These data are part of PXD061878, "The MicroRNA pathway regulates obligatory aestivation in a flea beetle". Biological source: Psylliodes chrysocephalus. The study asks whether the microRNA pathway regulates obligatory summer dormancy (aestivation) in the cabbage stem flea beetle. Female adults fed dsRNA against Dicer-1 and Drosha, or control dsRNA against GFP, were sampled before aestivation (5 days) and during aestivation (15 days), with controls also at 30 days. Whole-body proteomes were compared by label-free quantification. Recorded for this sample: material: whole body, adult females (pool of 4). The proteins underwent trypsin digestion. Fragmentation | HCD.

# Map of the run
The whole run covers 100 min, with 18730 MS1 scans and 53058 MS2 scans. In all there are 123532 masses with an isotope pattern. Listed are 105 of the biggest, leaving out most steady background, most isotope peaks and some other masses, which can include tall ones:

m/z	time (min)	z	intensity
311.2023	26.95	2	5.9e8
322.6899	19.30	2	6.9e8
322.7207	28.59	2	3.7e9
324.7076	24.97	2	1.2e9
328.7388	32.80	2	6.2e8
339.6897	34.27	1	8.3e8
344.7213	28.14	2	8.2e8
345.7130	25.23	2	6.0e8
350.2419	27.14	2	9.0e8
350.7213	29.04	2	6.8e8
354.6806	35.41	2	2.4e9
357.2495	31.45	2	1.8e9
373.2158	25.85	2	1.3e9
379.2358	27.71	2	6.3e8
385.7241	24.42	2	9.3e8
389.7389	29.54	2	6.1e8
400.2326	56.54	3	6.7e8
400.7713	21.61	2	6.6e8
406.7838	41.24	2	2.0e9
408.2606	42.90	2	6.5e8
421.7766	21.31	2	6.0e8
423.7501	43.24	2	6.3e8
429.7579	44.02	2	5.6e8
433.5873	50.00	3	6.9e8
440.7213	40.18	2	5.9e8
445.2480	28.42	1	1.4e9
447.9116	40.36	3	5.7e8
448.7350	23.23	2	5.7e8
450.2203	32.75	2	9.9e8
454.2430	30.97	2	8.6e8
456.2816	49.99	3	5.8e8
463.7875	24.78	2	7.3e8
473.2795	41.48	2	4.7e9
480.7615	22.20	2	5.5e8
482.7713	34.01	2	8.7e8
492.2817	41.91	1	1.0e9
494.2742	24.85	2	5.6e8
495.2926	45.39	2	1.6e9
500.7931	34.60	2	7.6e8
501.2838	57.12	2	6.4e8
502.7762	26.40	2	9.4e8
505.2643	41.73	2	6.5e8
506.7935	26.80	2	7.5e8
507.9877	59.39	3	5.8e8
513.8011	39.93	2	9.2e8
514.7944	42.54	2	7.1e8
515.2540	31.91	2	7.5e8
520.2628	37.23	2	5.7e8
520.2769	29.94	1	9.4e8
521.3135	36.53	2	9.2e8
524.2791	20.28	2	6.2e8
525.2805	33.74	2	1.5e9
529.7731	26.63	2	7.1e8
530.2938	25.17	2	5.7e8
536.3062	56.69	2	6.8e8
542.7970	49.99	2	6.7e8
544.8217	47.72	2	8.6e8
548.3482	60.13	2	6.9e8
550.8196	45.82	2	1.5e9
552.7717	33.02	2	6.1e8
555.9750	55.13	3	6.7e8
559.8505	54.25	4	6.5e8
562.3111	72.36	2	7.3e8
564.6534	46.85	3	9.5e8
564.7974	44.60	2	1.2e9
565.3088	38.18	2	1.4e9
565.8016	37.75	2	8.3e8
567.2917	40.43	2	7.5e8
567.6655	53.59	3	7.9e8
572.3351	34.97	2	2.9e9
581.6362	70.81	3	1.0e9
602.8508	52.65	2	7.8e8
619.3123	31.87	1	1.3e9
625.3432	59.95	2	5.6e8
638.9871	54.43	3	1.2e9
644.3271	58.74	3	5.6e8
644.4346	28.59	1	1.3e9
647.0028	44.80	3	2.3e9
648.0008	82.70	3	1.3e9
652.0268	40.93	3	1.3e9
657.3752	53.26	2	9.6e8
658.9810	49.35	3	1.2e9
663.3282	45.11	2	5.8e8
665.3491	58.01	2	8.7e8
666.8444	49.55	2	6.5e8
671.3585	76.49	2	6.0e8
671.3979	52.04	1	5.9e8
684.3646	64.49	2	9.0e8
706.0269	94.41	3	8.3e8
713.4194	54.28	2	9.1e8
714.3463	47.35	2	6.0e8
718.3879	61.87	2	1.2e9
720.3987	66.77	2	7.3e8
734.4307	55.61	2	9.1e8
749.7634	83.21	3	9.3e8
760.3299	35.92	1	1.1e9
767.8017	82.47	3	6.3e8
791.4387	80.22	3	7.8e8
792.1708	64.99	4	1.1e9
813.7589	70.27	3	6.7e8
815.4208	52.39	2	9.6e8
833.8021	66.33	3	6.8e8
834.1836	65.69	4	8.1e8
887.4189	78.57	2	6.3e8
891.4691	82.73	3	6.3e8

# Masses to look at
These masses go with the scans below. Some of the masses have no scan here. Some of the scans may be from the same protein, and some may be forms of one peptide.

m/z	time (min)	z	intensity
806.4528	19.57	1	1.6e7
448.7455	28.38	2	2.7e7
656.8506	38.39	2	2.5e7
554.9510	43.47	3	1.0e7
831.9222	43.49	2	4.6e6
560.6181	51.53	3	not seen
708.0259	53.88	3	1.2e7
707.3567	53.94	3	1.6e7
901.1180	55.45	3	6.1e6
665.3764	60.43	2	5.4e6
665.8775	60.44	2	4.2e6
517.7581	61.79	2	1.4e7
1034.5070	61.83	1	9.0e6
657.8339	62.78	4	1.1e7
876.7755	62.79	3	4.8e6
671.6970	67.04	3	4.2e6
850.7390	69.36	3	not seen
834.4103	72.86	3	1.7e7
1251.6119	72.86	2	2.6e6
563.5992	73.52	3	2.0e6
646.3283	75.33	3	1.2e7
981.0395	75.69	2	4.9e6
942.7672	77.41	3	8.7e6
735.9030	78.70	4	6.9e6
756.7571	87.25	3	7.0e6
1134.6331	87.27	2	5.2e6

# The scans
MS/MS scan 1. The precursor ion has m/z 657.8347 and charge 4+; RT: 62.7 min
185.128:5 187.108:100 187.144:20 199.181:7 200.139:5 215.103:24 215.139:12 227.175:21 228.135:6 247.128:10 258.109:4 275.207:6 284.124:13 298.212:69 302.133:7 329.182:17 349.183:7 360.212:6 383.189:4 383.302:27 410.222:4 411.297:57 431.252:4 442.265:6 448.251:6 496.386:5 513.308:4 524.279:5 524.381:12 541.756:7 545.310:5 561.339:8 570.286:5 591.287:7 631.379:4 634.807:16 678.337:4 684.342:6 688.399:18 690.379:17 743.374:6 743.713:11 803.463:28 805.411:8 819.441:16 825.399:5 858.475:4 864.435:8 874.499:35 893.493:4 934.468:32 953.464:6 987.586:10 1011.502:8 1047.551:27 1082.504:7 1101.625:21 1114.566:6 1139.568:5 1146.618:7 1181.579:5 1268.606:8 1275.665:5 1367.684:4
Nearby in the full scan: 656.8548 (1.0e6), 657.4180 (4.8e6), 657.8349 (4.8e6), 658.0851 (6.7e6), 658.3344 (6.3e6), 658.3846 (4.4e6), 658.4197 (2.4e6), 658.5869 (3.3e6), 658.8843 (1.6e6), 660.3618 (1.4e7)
Marked peaks: 187.11 a(2)+ | 215.10 b(2)+ | 258.11 internal GEA | 275.21 y(2)+ | 284.12 b(3)-H2O+ | 302.13 b(3)+ | 383.19 b(4)-H2O+ | 410.22 y(8)++ | 524.28 y(10)++ | 631.38 y(6)+ | 688.40 y(7)+ | 743.37 y(20)+++ | 743.71 y(20)+++ M+1 | 805.41 y(22)+++ | 819.44 y(8)+ | 934.47 y(9)+ | 1047.55 y(10)+ | 1114.57 y(20)++ | 1146.62 y(11)+ | 1275.67 y(12)+
Possible peptides: {"DVSVGGRPFYFQEVIDMGGEAVKK": 0.90}
Source protein: Alpha-amylase (PSYICH_LOCUS12704, A0A9P0GIJ6)
Likely interfering peptide: TLNLALELVSSR (2+), giving 215.14 b(2)+ | 329.18 b(3)+ | 349.18 y(3)+ | 442.27 b(4)+ | 448.25 y(4)+ | 561.34 y(5)+ | 690.38 y(6)+ | 803.46 y(7)+ | 874.50 y(8)+ | 987.59 y(9)+ | 1101.63 y(10)+

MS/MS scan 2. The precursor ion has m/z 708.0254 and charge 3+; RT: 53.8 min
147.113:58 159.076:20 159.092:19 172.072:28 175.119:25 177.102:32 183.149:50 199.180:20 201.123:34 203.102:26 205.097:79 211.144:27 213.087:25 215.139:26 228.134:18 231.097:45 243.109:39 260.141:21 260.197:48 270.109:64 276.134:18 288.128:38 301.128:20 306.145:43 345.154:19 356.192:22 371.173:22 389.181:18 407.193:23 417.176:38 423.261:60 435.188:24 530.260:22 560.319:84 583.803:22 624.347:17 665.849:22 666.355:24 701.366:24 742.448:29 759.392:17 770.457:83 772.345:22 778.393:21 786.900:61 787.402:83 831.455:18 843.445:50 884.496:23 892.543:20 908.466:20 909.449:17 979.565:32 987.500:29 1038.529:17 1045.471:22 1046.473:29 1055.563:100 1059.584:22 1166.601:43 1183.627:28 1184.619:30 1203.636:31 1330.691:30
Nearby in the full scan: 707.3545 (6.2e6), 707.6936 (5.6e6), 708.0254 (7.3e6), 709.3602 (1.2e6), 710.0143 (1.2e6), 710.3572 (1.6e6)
Marked peaks: 147.11 y(1)+ | 159.08 internal GT | 172.07 internal GN | 177.10 a(2)+ | 183.15 internal PI-CO | 203.10 internal TE-CO | 205.10 b(2)+ | 211.14 internal PI | 213.09 internal TE-H2O | 231.10 internal TE | 243.11 internal GNA | 260.20 y(2)+ | 276.13 internal FQ | 301.13 internal HY | 306.15 b(3)+ | 356.19 internal LGNA | 407.19 a(4)+ | 417.18 b(4)-H2O+ | 423.26 y(3)+ | 435.19 b(4)+ | 530.26 b(5)-H2O+ | 560.32 y(4)+ | 583.80 y(10)-NH3++ | 624.35 internal PIHYL | 665.85 y(11)++ | 666.36 y(11)++ M+1 | 701.37 y(12)++ | 770.46 y(6)+ | 778.39 y(14)-NH3++ | 786.90 y(14)++ | 787.40 y(14)++ M+1 | 843.45 y(15)++ | 884.50 y(7)+ | 1038.53 y(9)-NH3+ | 1055.56 y(9)+ | 1166.60 y(10)-NH3+ | 1183.63 y(10)+ | 1330.69 y(11)+
Possible peptides: {"FGTELGNAFQGNNPIHYLK selected as M+2": 0.99}
Source protein: Alpha-amylase (PSYICH_LOCUS12704, A0A9P0GIJ6)

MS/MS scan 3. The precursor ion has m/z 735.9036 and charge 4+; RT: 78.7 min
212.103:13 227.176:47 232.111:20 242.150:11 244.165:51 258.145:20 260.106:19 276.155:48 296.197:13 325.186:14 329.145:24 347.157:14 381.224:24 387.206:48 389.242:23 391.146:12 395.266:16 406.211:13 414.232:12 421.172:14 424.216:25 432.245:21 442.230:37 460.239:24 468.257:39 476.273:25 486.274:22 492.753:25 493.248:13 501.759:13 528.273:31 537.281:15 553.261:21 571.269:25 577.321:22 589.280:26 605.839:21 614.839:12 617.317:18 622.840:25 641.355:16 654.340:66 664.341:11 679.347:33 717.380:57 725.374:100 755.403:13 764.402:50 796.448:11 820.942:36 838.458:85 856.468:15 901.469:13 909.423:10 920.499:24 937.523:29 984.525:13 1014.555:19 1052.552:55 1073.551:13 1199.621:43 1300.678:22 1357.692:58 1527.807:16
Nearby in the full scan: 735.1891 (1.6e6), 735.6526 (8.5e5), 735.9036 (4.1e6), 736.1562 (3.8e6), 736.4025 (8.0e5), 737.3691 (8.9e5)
Marked peaks: 227.18 b(2)+ | 232.11 internal C[Carbamidomethyl]V-CO | 242.15 internal ALG | 244.17 y(2)+ | 260.11 internal C[Carbamidomethyl]V | 381.22 y(3)+ | 387.21 b(3)+ | 391.15 internal C[Carbamidomethyl]VM | 421.17 internal GTFD | 468.26 y(4)+ | 486.27 b(4)+ | 605.84 b(11)-H2O++ | 614.84 b(11)++ | 617.32 b(5)+ | 641.36 b(12)-H2O++ | 654.34 y(5)+ | 679.35 y(12)++ | 725.37 y(6)+ | 755.40 y(14)-H2O++ | 764.40 y(14)++ | 820.94 y(15)++ | 838.46 y(7)+ | 856.47 y(16)++ | 920.50 y(8)-NH3+ | 937.52 y(8)+ | 1014.56 b(9)+ | 1052.55 y(9)+ | 1199.62 y(10)+ | 1300.68 y(11)+ | 1357.69 y(12)+ | 1527.81 y(14)+
Possible peptides: {"LLC[Carbamidomethyl]VMKPATLTALGLGTFDVLAWSHPK selected as M+1": 0.99}
Source protein: NADH dehydrogenase [ubiquinone] 1 alpha subcomplex subunit 11 (PSYICH_LOCUS10829, A0A9P0D1J9)

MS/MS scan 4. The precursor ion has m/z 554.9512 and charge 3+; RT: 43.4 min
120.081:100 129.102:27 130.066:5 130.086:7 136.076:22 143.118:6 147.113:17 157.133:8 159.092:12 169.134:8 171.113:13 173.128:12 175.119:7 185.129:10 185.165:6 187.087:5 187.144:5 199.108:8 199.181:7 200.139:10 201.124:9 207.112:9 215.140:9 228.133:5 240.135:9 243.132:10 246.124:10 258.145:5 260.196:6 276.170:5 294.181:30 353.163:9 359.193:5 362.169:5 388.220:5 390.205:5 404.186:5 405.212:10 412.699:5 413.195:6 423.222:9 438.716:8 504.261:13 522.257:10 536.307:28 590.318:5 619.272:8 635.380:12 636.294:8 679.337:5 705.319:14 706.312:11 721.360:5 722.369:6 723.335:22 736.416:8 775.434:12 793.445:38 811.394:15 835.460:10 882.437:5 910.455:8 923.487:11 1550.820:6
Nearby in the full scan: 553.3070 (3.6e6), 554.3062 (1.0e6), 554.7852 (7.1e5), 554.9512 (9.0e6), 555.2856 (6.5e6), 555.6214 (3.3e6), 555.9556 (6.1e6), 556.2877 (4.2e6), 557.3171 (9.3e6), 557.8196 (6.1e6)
Marked peaks: 120.08 immonium F | 129.10 y(1)-H2O+ | 130.09 y(1)-NH3+ | 136.08 immonium Y | 147.11 y(1)+ | 173.13 internal TV-CO | 201.12 internal TV | 215.14 internal LE-CO | 240.14 internal GTV-H2O | 243.13 internal LE | 258.15 internal GTV | 276.17 y(2)-H2O+ | 294.18 y(2)+ | 353.16 b(6)-H2O++ | 359.19 b(3)+ | 362.17 b(6)++ | 388.22 y(7)-H2O++ | 390.21 internal LEF | 405.21 y(3)-H2O+ | 423.22 y(3)+ | 522.26 b(4)+ | 536.31 y(4)+ | 619.27 b(5)-NH3+ | 635.38 y(5)+ | 636.29 b(5)+ | 705.32 b(6)-H2O+ | 706.31 b(6)-NH3+ | 723.34 b(6)+ | 736.42 y(6)+ | 775.43 y(7)-H2O+ | 793.45 y(7)+ | 923.49 y(8)-NH3+
Possible peptides: {"KTEYNSFGTVLEFK": 0.98}
Source protein: Alpha-amylase (PSYICH_LOCUS12704, A0A9P0GIJ6)

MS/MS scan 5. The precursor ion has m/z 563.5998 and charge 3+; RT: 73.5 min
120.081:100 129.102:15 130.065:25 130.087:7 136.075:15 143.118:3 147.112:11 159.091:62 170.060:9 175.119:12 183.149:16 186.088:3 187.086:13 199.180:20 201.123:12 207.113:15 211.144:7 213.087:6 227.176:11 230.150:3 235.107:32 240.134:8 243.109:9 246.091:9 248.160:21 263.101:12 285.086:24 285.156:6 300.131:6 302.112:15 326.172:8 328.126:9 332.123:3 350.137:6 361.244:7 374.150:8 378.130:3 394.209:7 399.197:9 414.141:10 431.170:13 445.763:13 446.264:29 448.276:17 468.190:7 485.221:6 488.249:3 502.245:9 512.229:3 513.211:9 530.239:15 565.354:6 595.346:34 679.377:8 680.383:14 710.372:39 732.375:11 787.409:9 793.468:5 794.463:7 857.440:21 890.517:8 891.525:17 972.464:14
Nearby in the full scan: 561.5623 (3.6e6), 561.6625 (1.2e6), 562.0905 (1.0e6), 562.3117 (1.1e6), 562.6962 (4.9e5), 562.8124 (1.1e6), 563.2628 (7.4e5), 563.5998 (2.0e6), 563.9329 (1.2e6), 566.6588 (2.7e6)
Marked peaks: 120.08 immonium F | 129.10 y(1)-H2O+ | 130.09 y(1)-NH3+ | 147.11 y(1)+ | 159.09 immonium W | 186.09 internal QG | 201.12 internal SL | 207.11 internal FS-CO | 230.15 y(2)-H2O+ | 235.11 internal FS | 243.11 internal NQ | 246.09 b(2)+ | 248.16 y(2)+ | 263.10 internal DF | 285.16 internal QGV | 300.13 internal NQG | 302.11 internal WD | 332.12 internal DFS-H2O | 350.14 internal DFS | 361.24 y(3)+ | 374.15 b(3)+ | 378.13 internal DFD | 399.20 internal NQGV | 414.14 b(4)-NH3+ | 431.17 b(4)+ | 448.28 y(4)+ | 502.25 a(5)+ | 512.23 b(5)-H2O+ | 513.21 b(5)-NH3+ | 530.24 b(5)+ | 595.35 y(5)+ | 710.37 y(6)+ | 857.44 y(7)+ | 972.46 y(8)+
Possible peptides: {"MNQGVWDFDFSLTK selected as M+1": 0.99}
Source protein: NADH dehydrogenase [ubiquinone] 1 alpha subcomplex subunit 11 (PSYICH_LOCUS10829, A0A9P0D1J9)

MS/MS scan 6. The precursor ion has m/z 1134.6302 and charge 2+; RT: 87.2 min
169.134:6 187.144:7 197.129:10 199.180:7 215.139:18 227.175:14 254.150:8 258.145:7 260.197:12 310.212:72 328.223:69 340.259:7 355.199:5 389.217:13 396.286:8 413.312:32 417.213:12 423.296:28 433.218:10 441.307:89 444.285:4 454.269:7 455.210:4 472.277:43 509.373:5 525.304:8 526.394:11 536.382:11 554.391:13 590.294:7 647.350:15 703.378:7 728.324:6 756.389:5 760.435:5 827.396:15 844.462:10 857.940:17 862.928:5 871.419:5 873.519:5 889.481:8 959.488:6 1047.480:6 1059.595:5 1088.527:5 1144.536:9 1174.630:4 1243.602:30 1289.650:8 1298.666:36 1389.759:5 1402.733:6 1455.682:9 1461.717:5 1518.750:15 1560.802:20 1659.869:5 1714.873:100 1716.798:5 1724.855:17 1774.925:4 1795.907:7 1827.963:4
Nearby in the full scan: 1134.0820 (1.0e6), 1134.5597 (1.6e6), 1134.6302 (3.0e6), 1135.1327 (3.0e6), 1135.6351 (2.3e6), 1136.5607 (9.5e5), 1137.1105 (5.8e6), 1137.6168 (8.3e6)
Marked peaks: 187.14 a(2)+ | 197.13 b(2)-H2O+ | 199.18 internal LL-CO | 215.14 b(2)+ | 227.18 internal LL | 254.15 internal PVG | 260.20 y(2)+ | 310.21 b(3)-H2O+ | 328.22 b(3)+ | 340.26 internal LLI | 413.31 a(4)+ | 417.21 internal PVGY | 423.30 b(4)-H2O+ | 441.31 b(4)+ | 454.27 y(4)-H2O+ | 472.28 y(4)+ | 526.39 a(5)+ | 536.38 b(5)-H2O+ | 554.39 b(5)+ | 728.32 internal PIEDC[Carbamidomethyl]L | 844.46 y(7)+ | 857.94 y(15)++ | 959.49 y(8)+ | 1088.53 y(9)+ | 1298.67 y(11)+ | 1461.72 y(12)+ | 1518.75 y(13)+ | 1714.87 y(15)+ | 1827.96 y(16)+
Possible peptides: {"LTLLIPVGYPIEDC[Carbamidomethyl]LVPDLK": 0.99}
Source protein: Nitroreductase domain-containing protein (PSYICH_LOCUS13101, A0A9P0GEW6)
Likely interfering peptide: TLTGVAPFTDDFISVLWQEK (2+), giving 590.29 y(4)+ | 703.38 y(5)+ | 889.48 y(7)+ | 1724.86 y(14)+

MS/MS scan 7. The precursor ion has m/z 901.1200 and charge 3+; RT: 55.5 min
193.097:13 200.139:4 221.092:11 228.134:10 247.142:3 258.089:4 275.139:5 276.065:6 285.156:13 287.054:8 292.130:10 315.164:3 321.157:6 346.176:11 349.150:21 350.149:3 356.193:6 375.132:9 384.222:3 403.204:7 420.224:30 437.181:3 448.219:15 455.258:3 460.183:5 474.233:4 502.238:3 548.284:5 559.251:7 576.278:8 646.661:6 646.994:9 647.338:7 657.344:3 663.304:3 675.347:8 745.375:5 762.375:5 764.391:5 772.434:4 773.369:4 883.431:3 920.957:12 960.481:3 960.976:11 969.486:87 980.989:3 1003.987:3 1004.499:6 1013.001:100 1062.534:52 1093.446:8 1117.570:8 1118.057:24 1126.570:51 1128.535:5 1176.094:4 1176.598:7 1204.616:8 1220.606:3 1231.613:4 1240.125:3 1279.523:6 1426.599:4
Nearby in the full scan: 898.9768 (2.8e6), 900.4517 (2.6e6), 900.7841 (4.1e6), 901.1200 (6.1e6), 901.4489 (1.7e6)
Marked peaks: 193.10 a(2)+ | 200.14 internal VQ-CO | 221.09 b(2)+ | 228.13 internal VQ | 285.16 internal GVQ | 292.13 b(3)+ | 315.16 internal QVS | 321.16 a(4)+ | 349.15 b(4)+ | 356.19 internal AGVQ | 384.22 internal GVQV | 420.22 a(5)+ | 448.22 b(5)+ | 548.28 a(6)+ | 559.25 b(6)-NH3+ | 576.28 b(6)+ | 657.34 b(7)-H2O+ | 675.35 b(7)+ | 762.38 b(8)+ | 764.39 y(12)++ | 773.37 y(5)+ | 920.96 y(15)++ | 960.48 y(16)-H2O++ | 960.98 y(16)-NH3++ | 969.49 y(16)++ | 1003.99 b(20)-NH3++ | 1004.50 y(17)-NH3++ | 1013.00 y(17)++ | 1062.53 y(18)++ | 1117.57 y(19)-H2O++ | 1118.06 y(19)-NH3++ | 1126.57 y(19)++ | 1176.09 y(20)++ | 1176.60 y(20)++ M+1 | 1204.62 y(21)++ | 1231.61 y(22)-NH3++ | 1240.13 y(22)++
Possible peptides: {"GYAGVQVSPPSENTVIGNRPWWER selected as M+2": 0.90}
Source protein: Alpha-amylase (PSYICH_LOCUS12704, A0A9P0GIJ6)

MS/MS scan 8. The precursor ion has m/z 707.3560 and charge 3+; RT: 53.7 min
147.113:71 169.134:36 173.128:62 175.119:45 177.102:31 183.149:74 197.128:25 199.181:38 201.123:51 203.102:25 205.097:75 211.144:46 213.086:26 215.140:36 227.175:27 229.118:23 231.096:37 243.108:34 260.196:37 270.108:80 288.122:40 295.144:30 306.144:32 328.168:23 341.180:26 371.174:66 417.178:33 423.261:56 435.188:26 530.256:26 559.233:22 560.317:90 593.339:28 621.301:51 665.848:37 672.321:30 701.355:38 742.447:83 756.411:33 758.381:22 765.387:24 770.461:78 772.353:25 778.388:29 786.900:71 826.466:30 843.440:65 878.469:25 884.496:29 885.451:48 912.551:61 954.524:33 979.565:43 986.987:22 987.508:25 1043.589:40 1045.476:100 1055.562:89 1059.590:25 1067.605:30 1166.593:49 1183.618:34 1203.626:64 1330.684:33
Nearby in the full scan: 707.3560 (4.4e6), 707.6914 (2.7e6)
Marked peaks: 147.11 y(1)+ | 177.10 a(2)+ | 183.15 internal PI-CO | 203.10 internal TE-CO | 205.10 b(2)+ | 211.14 internal PI | 213.09 internal TE-H2O | 231.10 internal TE | 243.11 internal GNA | 260.20 y(2)+ | 306.14 b(3)+ | 417.18 b(4)-H2O+ | 423.26 y(3)+ | 435.19 b(4)+ | 530.26 b(5)-H2O+ | 560.32 y(4)+ | 665.85 y(11)++ | 758.38 y(13)++ | 770.46 y(6)+ | 772.35 b(8)-H2O+ | 778.39 y(14)-NH3++ | 786.90 y(14)++ | 843.44 y(15)++ | 884.50 y(7)+ | 986.99 y(18)++ | 1055.56 y(9)+ | 1166.59 y(10)-NH3+ | 1183.62 y(10)+ | 1330.68 y(11)+
Possible peptides: {"FGTELGNAFQGNNPIHYLK": 0.99}
Source protein: Alpha-amylase (PSYICH_LOCUS12704, A0A9P0GIJ6)

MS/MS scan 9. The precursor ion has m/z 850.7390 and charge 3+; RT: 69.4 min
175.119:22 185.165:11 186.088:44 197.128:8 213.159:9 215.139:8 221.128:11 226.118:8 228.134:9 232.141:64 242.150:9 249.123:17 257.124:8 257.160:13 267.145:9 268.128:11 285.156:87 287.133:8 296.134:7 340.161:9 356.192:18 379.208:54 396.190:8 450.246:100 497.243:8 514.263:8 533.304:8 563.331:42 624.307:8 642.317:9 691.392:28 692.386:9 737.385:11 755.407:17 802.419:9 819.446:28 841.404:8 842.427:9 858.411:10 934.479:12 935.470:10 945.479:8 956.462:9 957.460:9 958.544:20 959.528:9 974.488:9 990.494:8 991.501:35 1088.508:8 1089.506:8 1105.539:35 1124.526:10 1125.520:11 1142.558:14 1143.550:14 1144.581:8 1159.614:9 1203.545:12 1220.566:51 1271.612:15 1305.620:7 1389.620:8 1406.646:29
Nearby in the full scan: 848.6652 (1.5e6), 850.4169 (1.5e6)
Marked peaks: 175.12 y(1)+ | 186.09 b(2)+ | 228.13 internal VAG | 232.14 y(2)+ | 242.15 internal QI | 257.12 internal QQ | 257.16 a(3)+ | 267.15 b(3)-H2O+ | 268.13 b(3)-NH3+ | 285.16 b(3)+ | 287.13 internal GTQ | 356.19 b(4)+ | 379.21 y(3)+ | 396.19 b(5)-NH3+ | 450.25 y(4)+ | 514.26 b(6)+ | 563.33 y(5)+ | 624.31 b(7)-H2O+ | 642.32 b(7)+ | 691.39 y(6)+ | 755.41 b(8)+ | 802.42 y(7)-NH3+ | 819.45 y(7)+ | 934.48 y(8)+ | 991.50 y(9)+ | 1088.51 y(10)-NH3+ | 1089.51 y(10)-NH3+ M+1 | 1105.54 y(10)+ | 1125.52 b(11)-NH3+ | 1142.56 b(11)+ | 1203.55 y(11)-NH3+ | 1220.57 y(11)+ | 1389.62 y(12)-NH3+ | 1406.65 y(12)+
Possible peptides: {"NAVAGTQISNWWDNGDQQIAFGR selected as M+2": 0.98}
Source protein: Alpha-amylase (PSYICH_LOCUS12704, A0A9P0GIJ6)

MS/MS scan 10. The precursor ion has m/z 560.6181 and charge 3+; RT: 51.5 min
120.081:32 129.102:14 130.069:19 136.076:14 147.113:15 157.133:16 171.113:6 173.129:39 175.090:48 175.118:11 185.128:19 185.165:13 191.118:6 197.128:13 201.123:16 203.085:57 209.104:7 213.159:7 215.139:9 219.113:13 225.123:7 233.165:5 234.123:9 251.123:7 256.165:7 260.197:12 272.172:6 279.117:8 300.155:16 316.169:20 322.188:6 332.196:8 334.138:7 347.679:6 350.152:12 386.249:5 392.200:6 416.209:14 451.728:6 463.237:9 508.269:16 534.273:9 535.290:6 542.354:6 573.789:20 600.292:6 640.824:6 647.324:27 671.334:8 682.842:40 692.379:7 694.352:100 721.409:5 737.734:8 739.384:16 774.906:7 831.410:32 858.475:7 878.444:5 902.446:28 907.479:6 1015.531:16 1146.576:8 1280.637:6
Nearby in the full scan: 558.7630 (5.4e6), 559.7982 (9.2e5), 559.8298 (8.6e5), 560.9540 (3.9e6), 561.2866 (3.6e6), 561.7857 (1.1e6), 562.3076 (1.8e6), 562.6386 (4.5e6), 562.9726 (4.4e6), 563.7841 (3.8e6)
Marked peaks: 120.08 immonium F | 136.08 immonium Y | 157.13 internal AI-CO | 175.09 a(2)+ | 175.12 y(1)+ | 185.13 internal AI | 191.12 internal AF-CO | 203.09 b(2)+ | 209.10 internal AH | 219.11 internal AF | 251.12 internal FM-CO | 256.17 internal AIA | 279.12 internal FM | 316.17 b(3)+ | 322.19 internal LAH | 332.20 internal IAF | 347.68 y(6)++ | 350.15 internal AFM | 392.20 internal FML | 416.21 y(7)++ | 451.73 y(8)++ | 463.24 internal IAFM | 508.27 y(9)++ | 534.27 b(5)+ | 573.79 y(10)++ | 647.32 y(11)++ | 682.84 y(12)++ | 694.35 y(6)+ | 739.38 y(13)++ | 774.91 y(14)++ | 831.41 y(7)+ | 902.45 y(8)+ | 1015.53 y(9)+ | 1146.58 y(10)+
Possible peptides: {"MAIAFMLAHPYGTTR": 0.99}
Source protein: Alpha-amylase (PSYICH_LOCUS12704, A0A9P0GIJ6)

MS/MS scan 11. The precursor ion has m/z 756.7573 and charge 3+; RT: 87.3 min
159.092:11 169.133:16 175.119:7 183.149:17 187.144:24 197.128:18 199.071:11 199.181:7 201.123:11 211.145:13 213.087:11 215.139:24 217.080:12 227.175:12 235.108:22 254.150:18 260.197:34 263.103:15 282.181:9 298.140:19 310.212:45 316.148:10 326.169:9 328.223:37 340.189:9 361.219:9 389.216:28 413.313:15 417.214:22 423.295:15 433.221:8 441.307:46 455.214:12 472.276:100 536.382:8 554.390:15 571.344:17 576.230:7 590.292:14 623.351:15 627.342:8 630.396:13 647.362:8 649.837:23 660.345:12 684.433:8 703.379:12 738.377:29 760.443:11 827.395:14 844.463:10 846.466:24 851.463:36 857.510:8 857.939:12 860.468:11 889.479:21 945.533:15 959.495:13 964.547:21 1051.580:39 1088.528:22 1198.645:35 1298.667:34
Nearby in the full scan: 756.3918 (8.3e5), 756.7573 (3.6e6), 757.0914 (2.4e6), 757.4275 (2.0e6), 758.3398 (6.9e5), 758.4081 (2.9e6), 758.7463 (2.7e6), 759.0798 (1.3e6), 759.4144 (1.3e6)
The same neutral mass as scan 6, at another charge and at about the same time. The peaks in common include that scan's b(5)+, y(2)+, y(4)+, y(7)+, y(8)+, y(9)+, y(11)+ and y(15)++.
Marked peaks: 183.15 internal IP-CO | 187.14 a(2)+ | 197.13 b(2)-H2O+ | 199.18 internal LL-CO | 211.15 internal IP | 213.09 internal PD | 215.14 b(2)+ | 227.18 internal LL | 254.15 internal PVG | 260.20 y(2)+ | 310.21 b(3)-H2O+ | 326.17 internal PDL | 328.22 b(3)+ | 340.19 internal PIE | 413.31 a(4)+ | 417.21 internal PVGY | 423.30 b(4)-H2O+ | 441.31 b(4)+ | 455.21 internal PIED | 472.28 y(4)+ | 536.38 b(5)-H2O+ | 554.39 b(5)+ | 571.34 y(5)+ | 649.84 y(11)++ | 684.43 y(6)+ | 844.46 y(7)+ | 857.94 y(15)++ | 959.50 y(8)+ | 1088.53 y(9)+ | 1298.67 y(11)+
Possible peptides: {"LTLLIPVGYPIEDC[Carbamidomethyl]LVPDLK": 0.99}
Source protein: Nitroreductase domain-containing protein (PSYICH_LOCUS13101, A0A9P0GEW6)

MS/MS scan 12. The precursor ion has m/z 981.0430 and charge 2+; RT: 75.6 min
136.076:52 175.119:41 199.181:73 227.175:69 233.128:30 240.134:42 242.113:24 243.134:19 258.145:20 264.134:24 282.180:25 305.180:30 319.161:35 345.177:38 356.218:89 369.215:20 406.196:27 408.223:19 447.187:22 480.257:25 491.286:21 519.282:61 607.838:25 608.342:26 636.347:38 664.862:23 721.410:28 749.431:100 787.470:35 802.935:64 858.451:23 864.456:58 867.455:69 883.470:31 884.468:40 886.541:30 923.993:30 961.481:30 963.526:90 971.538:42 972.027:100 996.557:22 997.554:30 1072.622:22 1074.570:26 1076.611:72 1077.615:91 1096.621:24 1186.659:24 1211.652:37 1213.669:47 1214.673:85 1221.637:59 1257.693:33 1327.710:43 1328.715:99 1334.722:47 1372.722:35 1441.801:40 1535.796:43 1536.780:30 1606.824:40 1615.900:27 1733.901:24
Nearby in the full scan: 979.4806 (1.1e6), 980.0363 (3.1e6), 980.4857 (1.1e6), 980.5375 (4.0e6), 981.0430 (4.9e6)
Marked peaks: 136.08 immonium Y | 175.12 y(1)+ | 199.18 a(2)+ | 227.18 b(2)+ | 240.13 internal GVT-H2O | 243.13 internal IE | 258.15 internal GVT | 356.22 b(3)+ | 406.20 internal IEY | 480.26 y(4)+ | 491.29 a(4)+ | 519.28 b(4)+ | 636.35 y(6)+ | 749.43 y(7)+ | 864.46 y(8)+ | 883.47 b(7)+ | 884.47 b(16)-NH3++ | 963.53 y(9)+ | 996.56 b(8)+ | 997.55 b(8)+ M+1 | 1076.61 y(10)+ | 1077.62 b(9)-H2O+ | 1213.67 y(11)+ | 1214.67 y(11)+ M+1 | 1327.71 y(12)+ | 1328.72 y(12)+ M+1
Possible peptides: {"IIEYLNHLVDLGVTGFR selected as M+2": 0.90, "IIEYLN[Deamidated]HLVDLGVTGFR selected as M+1": 0.10}
Source protein: a variant or close relative of Alpha-amylase (PSYICH_LOCUS12704, A0A9P0GIJ6)

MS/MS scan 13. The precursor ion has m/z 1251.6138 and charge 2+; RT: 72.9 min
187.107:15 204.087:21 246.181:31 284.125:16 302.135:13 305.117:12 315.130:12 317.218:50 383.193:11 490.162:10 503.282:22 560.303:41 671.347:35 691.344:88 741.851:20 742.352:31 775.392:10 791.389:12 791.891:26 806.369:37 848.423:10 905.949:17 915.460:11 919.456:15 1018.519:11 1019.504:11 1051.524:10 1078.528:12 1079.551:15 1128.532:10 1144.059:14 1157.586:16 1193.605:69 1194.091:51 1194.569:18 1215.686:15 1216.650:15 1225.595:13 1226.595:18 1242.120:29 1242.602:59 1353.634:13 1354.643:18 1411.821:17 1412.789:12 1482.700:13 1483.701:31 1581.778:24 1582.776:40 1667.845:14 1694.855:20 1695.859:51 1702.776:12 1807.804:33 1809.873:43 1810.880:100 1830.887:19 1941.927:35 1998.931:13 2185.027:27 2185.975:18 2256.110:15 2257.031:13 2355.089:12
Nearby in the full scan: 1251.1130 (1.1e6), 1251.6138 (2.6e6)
Marked peaks: 187.11 a(2)+ | 246.18 y(2)+ | 284.13 b(3)-H2O+ | 302.14 b(3)+ | 315.13 internal GGEA | 317.22 y(3)+ | 383.19 b(4)-H2O+ | 503.28 y(5)+ | 560.30 y(6)+ | 671.35 b(7)+ | 691.34 y(7)+ | 742.35 b(13)++ | 791.89 b(14)++ | 806.37 y(8)+ | 848.42 b(15)++ | 905.95 b(16)++ | 915.46 b(9)+ | 919.46 y(9)+ | 1018.52 y(10)+ | 1078.53 b(10)+ | 1128.53 b(21)++ | 1144.06 y(21)++ | 1193.61 y(22)++ | 1225.60 b(11)+ | 1226.60 b(11)+ M+1 | 1242.12 precursor-H2O++ | 1242.60 precursor-NH3++ | 1354.64 b(12)+ | 1483.70 b(13)+ | 1582.78 b(14)+ | 1667.85 a(15)+ | 1695.86 b(15)+ | 1810.88 b(16)+ | 1830.89 y(16)+ | 1941.93 b(17)+ | 1998.93 b(18)+ | 2185.03 b(20)+ | 2355.09 b(22)+
Possible peptides: {"DVSVGGRPFYFQ[Deamidated]EVIDMGGEAVK selected as M+1": 0.65, "DVSVGGRPFYFQEVIDMGGEAVK selected as M+2": 0.25}
Source protein: Alpha-amylase (PSYICH_LOCUS12704, A0A9P0GIJ6)

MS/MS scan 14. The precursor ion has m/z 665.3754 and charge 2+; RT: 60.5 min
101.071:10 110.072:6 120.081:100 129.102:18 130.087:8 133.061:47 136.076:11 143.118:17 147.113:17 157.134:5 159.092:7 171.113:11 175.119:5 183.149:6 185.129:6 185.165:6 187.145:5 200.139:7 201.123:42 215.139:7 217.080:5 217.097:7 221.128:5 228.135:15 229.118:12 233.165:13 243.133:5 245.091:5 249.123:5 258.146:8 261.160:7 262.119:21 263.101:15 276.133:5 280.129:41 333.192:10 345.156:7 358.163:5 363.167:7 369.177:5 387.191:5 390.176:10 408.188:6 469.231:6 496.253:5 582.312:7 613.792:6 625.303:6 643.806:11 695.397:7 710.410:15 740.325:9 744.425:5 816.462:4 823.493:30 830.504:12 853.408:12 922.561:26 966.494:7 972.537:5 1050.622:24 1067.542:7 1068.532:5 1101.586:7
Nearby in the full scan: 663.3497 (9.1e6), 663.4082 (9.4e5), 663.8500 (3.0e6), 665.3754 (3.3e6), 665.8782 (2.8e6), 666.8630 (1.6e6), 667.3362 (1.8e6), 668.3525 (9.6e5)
Marked peaks: 101.07 immonium Q | 120.08 immonium F | 133.06 y(1)+ | 262.12 y(2)-H2O+ | 263.10 y(2)-NH3+ | 280.13 y(2)+ | 390.18 y(3)-H2O+ | 408.19 y(3)+ | 469.23 internal PLEE | 582.31 internal PLEEI | 695.40 internal PLEEIL | 710.41 b(6)+ | 823.49 b(7)+ | 922.56 b(8)+ | 1050.62 b(9)+
Possible peptides: {"KPLEEILVQFN": 0.99}
Source protein: Nitroreductase domain-containing protein (PSYICH_LOCUS13101, A0A9P0GEW6)

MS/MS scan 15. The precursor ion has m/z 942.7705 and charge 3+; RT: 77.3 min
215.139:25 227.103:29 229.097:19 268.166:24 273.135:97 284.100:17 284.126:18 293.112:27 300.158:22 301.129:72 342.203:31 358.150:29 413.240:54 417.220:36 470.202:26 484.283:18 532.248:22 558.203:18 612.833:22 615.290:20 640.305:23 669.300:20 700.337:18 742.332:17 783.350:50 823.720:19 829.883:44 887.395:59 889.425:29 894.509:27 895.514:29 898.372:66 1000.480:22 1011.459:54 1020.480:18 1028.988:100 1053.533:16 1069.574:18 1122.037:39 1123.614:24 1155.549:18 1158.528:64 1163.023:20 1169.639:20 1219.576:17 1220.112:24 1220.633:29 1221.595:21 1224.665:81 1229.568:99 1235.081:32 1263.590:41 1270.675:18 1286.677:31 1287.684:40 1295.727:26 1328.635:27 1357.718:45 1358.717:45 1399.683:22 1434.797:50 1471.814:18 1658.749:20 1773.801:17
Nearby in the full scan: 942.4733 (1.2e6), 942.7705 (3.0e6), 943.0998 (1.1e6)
Marked peaks: 227.10 internal PE | 273.14 a(2)+ | 284.10 b(2)-NH3+ | 284.13 internal GPE | 301.13 b(2)+ | 342.20 internal LLD | 358.15 b(3)+ | 417.22 y(3)+ | 470.20 internal WGPE | 532.25 y(4)+ | 615.29 y(10)++ | 669.30 y(5)+ | 700.34 y(12)++ | 783.35 y(6)+ | 823.72 y(22)+++ | 829.88 y(15)++ | 887.40 y(16)++ | 898.37 y(7)+ | 1000.48 y(18)++ | 1011.46 y(8)+ | 1020.48 y(19)-NH3++ | 1028.99 y(19)++ | 1053.53 b(9)+ | 1122.04 y(20)++ | 1158.53 y(9)+ | 1229.57 y(10)+ | 1235.08 y(22)++ | 1263.59 y(23)++ | 1328.64 y(11)+ | 1399.68 y(12)+ | 1658.75 y(15)+ | 1773.80 y(16)+
Possible peptides: {"NWGPEWGLLDGSDAVAFIDNHDNQR": 0.99}
Source protein: Alpha-amylase (PSYICH_LOCUS12704, A0A9P0GIJ6)

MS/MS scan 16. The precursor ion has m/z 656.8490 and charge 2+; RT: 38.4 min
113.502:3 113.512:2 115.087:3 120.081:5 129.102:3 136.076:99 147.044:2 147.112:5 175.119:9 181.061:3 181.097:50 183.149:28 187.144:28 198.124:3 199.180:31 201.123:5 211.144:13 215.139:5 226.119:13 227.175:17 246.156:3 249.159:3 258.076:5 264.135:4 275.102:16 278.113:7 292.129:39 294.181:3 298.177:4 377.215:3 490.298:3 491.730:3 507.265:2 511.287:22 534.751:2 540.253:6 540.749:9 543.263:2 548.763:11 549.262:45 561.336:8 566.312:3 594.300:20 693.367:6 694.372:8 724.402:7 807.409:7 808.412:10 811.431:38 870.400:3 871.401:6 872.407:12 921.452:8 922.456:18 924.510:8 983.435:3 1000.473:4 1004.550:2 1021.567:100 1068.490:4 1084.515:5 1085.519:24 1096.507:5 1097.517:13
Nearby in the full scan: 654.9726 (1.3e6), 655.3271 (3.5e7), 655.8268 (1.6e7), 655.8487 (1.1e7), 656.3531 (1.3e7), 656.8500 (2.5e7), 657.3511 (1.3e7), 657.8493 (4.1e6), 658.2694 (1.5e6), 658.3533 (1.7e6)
Marked peaks: 136.08 immonium Y | 175.12 y(1)+ | 183.15 internal PI-CO | 187.14 internal LT-CO | 198.12 internal QP-CO | 201.12 internal IS | 211.14 internal PI | 215.14 internal LT | 226.12 internal QP | 264.14 a(2)+ | 275.10 b(2)-NH3+ | 292.13 b(2)+ | 298.18 internal PIS | 377.22 y(3)+ | 490.30 y(4)+ | 511.29 y(9)++ | 561.34 y(5)+ | 566.31 y(10)-H2O++ | 724.40 y(6)+ | 811.43 y(7)+ | 924.51 y(8)+ | 1004.55 y(9)-NH3+ | 1021.57 y(9)+
Possible peptides: {"YQPISYALTTR": 0.99}
Source protein: Alpha-amylase (PSYICH_LOCUS12704, A0A9P0GIJ6)

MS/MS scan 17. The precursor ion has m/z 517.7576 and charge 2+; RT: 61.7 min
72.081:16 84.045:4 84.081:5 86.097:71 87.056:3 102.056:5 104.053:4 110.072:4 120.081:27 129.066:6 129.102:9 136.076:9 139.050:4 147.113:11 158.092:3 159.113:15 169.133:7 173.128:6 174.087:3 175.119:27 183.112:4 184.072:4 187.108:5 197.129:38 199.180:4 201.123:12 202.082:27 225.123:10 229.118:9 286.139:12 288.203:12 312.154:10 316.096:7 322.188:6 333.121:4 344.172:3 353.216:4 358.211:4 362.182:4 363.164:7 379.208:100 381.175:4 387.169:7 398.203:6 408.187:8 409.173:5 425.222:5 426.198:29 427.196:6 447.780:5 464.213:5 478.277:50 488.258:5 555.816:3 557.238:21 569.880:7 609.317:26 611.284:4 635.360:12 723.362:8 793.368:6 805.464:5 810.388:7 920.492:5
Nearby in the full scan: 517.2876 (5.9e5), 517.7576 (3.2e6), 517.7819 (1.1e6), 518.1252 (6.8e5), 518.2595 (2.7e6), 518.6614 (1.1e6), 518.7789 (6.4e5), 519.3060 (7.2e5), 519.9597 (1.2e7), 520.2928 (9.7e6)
Marked peaks: 72.08 immonium V | 84.05 a(1)+ | 86.10 immonium L/I | 87.06 immonium N | 104.05 immonium M | 120.08 immonium F | 158.09 y(1)-NH3+ | 173.13 internal IS-CO | 174.09 internal SN-CO | 175.12 y(1)+ | 183.11 internal IS-H2O | 184.07 internal SN-H2O | 197.13 a(2)+ | 201.12 internal IS | 202.08 internal SN | 225.12 b(2)+ | 312.15 b(3)+ | 322.19 y(2)+ | 333.12 internal SNM | 362.18 y(6)++ | 379.21 y(3)+ | 398.20 a(4)+ | 408.19 b(4)-H2O+ | 409.17 b(4)-NH3+ | 426.20 b(4)+ | 478.28 y(4)+ | 557.24 b(5)+ | 609.32 y(5)+ | 723.36 y(6)+ | 793.37 y(7)-NH3+ | 810.39 y(7)+
Possible peptides: {"[Gln->pyro-Glu]-QISNMVGFR": 0.99}
Source protein: Alpha-amylase (PSYICH_LOCUS12704, A0A9P0GIJ6)

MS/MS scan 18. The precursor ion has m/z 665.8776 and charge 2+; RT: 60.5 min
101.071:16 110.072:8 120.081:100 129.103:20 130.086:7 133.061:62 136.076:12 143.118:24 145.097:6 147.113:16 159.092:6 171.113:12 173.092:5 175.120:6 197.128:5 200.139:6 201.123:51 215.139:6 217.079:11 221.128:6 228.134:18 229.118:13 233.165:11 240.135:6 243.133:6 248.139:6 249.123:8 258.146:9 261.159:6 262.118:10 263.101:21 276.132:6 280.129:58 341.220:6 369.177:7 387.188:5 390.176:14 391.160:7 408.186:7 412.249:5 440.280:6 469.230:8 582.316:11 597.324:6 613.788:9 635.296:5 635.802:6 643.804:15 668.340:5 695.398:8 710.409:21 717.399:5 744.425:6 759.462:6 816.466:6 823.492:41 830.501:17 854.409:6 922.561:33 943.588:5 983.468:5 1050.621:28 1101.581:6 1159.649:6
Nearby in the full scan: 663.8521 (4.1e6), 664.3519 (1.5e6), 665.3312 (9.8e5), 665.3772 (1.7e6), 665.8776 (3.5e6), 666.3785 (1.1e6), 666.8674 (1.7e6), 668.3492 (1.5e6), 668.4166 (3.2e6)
Marked peaks: 101.07 immonium Q | 120.08 immonium F | 133.06 y(1)+ | 200.14 internal VQ-CO | 215.14 internal LE-CO | 228.13 internal VQ | 243.13 internal LE | 248.14 internal QF-CO | 262.12 y(2)-H2O+ | 263.10 y(2)-NH3+ | 276.13 internal QF | 280.13 y(2)+ | 341.22 internal LVQ | 390.18 y(3)-H2O+ | 391.16 y(3)-NH3+ | 408.19 y(3)+ | 412.25 b(7)++ | 469.23 internal PLEE | 582.32 internal PLEEI | 597.32 b(5)+ | 695.40 internal PLEEIL | 710.41 b(6)+ | 823.49 b(7)+ | 922.56 b(8)+ | 1050.62 b(9)+
Possible peptides: {"KPLEEILVQFN selected as M+1": 0.99}
Source protein: Nitroreductase domain-containing protein (PSYICH_LOCUS13101, A0A9P0GEW6)

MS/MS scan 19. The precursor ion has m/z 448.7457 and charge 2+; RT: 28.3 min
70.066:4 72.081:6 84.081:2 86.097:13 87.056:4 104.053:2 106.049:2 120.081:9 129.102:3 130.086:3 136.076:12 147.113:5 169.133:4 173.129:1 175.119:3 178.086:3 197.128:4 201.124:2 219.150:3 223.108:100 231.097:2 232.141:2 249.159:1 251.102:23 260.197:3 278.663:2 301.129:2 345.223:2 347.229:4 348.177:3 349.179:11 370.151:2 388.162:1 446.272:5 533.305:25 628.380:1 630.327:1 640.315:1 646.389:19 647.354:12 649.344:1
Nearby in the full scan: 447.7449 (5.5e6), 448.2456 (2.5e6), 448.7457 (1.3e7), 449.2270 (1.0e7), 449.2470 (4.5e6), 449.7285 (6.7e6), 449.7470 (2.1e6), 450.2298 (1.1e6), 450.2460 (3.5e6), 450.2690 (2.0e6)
Marked peaks: 86.10 immonium L/I | 136.08 immonium Y | 173.13 internal LS-CO | 175.12 y(1)+ | 201.12 internal LS | 223.11 a(2)+ | 232.14 y(2)+ | 251.10 b(2)+ | 345.22 y(3)+ | 446.27 y(4)+ | 533.31 y(5)+ | 628.38 y(6)-H2O+ | 646.39 y(6)+
Possible peptides: {"SYLSTLGR": 0.99}
Source protein: NADH dehydrogenase [ubiquinone] 1 alpha subcomplex subunit 11 (PSYICH_LOCUS10829, A0A9P0D1J9)

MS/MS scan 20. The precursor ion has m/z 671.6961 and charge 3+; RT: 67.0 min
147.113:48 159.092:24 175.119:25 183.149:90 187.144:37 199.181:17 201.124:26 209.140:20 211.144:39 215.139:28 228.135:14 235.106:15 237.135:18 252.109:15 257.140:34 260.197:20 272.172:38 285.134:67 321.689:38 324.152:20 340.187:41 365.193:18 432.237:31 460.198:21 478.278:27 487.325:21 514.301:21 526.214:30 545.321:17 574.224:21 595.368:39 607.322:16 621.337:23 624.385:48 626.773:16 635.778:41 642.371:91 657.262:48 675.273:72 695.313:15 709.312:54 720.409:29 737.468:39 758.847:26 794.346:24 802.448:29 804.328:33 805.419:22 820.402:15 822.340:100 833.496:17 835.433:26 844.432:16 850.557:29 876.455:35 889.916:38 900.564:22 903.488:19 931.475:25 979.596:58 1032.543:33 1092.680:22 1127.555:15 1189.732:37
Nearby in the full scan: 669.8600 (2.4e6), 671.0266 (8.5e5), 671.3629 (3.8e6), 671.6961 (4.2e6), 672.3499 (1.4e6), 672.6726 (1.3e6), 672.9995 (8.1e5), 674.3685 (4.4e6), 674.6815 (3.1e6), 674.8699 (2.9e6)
Marked peaks: 147.11 y(1)+ | 183.15 internal PI-CO | 187.14 y(3)++ | 211.14 internal PI | 228.14 internal NI | 235.11 internal FS | 252.11 internal HN | 257.14 a(2)+ | 260.20 y(2)+ | 285.13 b(2)+ | 340.19 internal PIE | 365.19 internal IHN | 460.20 b(8)++ | 478.28 internal IIHN | 487.33 y(4)+ | 574.22 b(5)+ | 595.37 y(10)++ | 624.39 y(5)+ | 657.26 b(6)-H2O+ | 675.27 b(6)+ | 737.47 y(6)+ | 794.35 a(7)+ | 804.33 b(7)-H2O+ | 822.34 b(7)+ | 850.56 y(7)+ | 979.60 y(8)+ | 1092.68 y(9)+ | 1189.73 y(10)+
Possible peptides: {"HFSSDTFPIEIIHNIIK selected as M+2": 0.99}
Source protein: Nitroreductase domain-containing protein (PSYICH_LOCUS13101, A0A9P0GEW6)

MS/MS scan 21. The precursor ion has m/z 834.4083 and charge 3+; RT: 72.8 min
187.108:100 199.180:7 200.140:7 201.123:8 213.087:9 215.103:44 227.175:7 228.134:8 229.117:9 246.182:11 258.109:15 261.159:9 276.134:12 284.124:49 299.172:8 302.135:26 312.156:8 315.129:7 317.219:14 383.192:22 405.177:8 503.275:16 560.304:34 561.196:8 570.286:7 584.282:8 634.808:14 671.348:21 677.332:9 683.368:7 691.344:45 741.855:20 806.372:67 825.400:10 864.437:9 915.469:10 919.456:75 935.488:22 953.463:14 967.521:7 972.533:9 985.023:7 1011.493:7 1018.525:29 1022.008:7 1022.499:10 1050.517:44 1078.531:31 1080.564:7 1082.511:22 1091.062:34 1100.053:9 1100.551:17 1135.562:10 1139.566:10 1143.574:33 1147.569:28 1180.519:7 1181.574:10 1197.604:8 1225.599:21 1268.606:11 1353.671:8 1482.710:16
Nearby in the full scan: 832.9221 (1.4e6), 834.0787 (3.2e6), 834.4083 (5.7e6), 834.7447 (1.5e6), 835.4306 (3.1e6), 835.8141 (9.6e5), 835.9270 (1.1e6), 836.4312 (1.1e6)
Marked peaks: 187.11 a(2)+ | 201.12 internal EV-CO | 215.10 b(2)+ | 229.12 internal EV | 246.18 y(2)+ | 258.11 internal QE | 276.13 internal FQ | 284.12 b(3)-H2O+ | 302.14 b(3)+ | 315.13 internal GGEA | 317.22 y(3)+ | 383.19 b(4)-H2O+ | 405.18 internal FQE | 560.30 y(6)+ | 671.35 b(7)+ | 677.33 b(12)++ | 691.34 y(7)+ | 741.86 b(13)++ | 806.37 y(8)+ | 915.47 b(9)+ | 919.46 y(9)+ | 1018.53 y(10)+ | 1022.01 y(18)++ | 1050.52 y(19)++ | 1078.53 b(10)+ | 1100.05 y(20)++ | 1100.55 y(20)++ M+1 | 1143.57 y(21)++ | 1147.57 y(11)+ | 1197.60 a(11)+ | 1225.60 b(11)+ | 1353.67 b(12)+ | 1482.71 b(13)+
Possible peptides: {"DVSVGGRPFYFQEVIDMGGEAVK selected as M+1": 0.99}
Source protein: Alpha-amylase (PSYICH_LOCUS12704, A0A9P0GIJ6)

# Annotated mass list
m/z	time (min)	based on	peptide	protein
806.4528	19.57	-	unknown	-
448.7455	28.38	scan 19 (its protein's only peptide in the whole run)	SYLSTLGR	NADH dehydrogenase [ubiquinone] 1 alpha subcomplex subunit 11 (A0A9P0D1J9) (rests on one peptide)
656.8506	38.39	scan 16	YQPISYALTTR	Alpha-amylase (A0A9P0GIJ6)
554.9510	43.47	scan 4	KTEYNSFGTVLEFK	Alpha-amylase (A0A9P0GIJ6)
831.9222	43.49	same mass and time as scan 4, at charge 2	KTEYNSFGTVLEFK	Alpha-amylase (A0A9P0GIJ6)
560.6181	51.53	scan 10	MAIAFMLAHPYGTTR	Alpha-amylase (A0A9P0GIJ6)
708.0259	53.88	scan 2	FGTELGNAFQGNNPIHYLK selected as M+2	Alpha-amylase (A0A9P0GIJ6)
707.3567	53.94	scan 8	FGTELGNAFQGNNPIHYLK	Alpha-amylase (A0A9P0GIJ6)
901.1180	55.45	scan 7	GYAGVQVSPPSENTVIGNRPWWER selected as M+2	Alpha-amylase (A0A9P0GIJ6)
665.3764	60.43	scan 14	KPLEEILVQFN	Nitroreductase domain-containing protein (A0A9P0GEW6)
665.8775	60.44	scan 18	KPLEEILVQFN selected as M+1	Nitroreductase domain-containing protein (A0A9P0GEW6)
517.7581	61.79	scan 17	[Gln->pyro-Glu]-QISNMVGFR	Alpha-amylase (A0A9P0GIJ6)
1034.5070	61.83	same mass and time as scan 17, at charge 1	[Gln->pyro-Glu]-QISNMVGFR	Alpha-amylase (A0A9P0GIJ6)
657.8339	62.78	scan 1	DVSVGGRPFYFQEVIDMGGEAVKK	Alpha-amylase (A0A9P0GIJ6)
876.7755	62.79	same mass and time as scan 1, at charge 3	DVSVGGRPFYFQEVIDMGGEAVKK	Alpha-amylase (A0A9P0GIJ6)
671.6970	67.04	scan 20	HFSSDTFPIEIIHNIIK selected as M+2	Nitroreductase domain-containing protein (A0A9P0GEW6)
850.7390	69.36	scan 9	NAVAGTQISNWWDNGDQQIAFGR selected as M+2	Alpha-amylase (A0A9P0GIJ6)
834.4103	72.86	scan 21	DVSVGGRPFYFQEVIDMGGEAVK selected as M+1	Alpha-amylase (A0A9P0GIJ6)
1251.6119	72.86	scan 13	DVSVGGRPFYFQ[Deamidated]EVIDMGGEAVK selected as M+1 (uncertain)	Alpha-amylase (A0A9P0GIJ6)
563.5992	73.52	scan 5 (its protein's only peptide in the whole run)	MNQGVWDFDFSLTK selected as M+1	NADH dehydrogenase [ubiquinone] 1 alpha subcomplex subunit 11 (A0A9P0D1J9) (rests on one peptide)
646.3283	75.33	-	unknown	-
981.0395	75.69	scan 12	IIEYLNHLVDLGVTGFR selected as M+2	a variant or close relative of Alpha-amylase (A0A9P0GIJ6)
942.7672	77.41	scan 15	NWGPEWGLLDGSDAVAFIDNHDNQR	Alpha-amylase (A0A9P0GIJ6)
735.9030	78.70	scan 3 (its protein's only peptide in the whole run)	LLC[Carbamidomethyl]VMKPATLTALGLGTFDVLAWSHPK selected as M+1	NADH dehydrogenase [ubiquinone] 1 alpha subcomplex subunit 11 (A0A9P0D1J9) (rests on one peptide)
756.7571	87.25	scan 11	LTLLIPVGYPIEDC[Carbamidomethyl]LVPDLK	Nitroreductase domain-containing protein (A0A9P0GEW6)
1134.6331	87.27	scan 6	LTLLIPVGYPIEDC[Carbamidomethyl]LVPDLK	Nitroreductase domain-containing protein (A0A9P0GEW6)

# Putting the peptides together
- Scans 1, 2, 4, 7, 8, 9, 10, 12, 13, 15, 16, 17 and 21: 11 peptides of Alpha-amylase (PSYICH_LOCUS12704, A0A9P0GIJ6) or of its close relatives.
- Scans 3, 5 and 19: 3 peptides of NADH dehydrogenase [ubiquinone] 1 alpha subcomplex subunit 11 (PSYICH_LOCUS10829, A0A9P0D1J9). These scans cover residues 23-57 and 145-158 of its 170 residues.
- Scans 6, 11, 14, 18 and 20: 3 peptides of Nitroreductase domain-containing protein (PSYICH_LOCUS13101, A0A9P0GEW6). These scans cover residues 113-129, 267-286 and 288-298 of its 298 residues.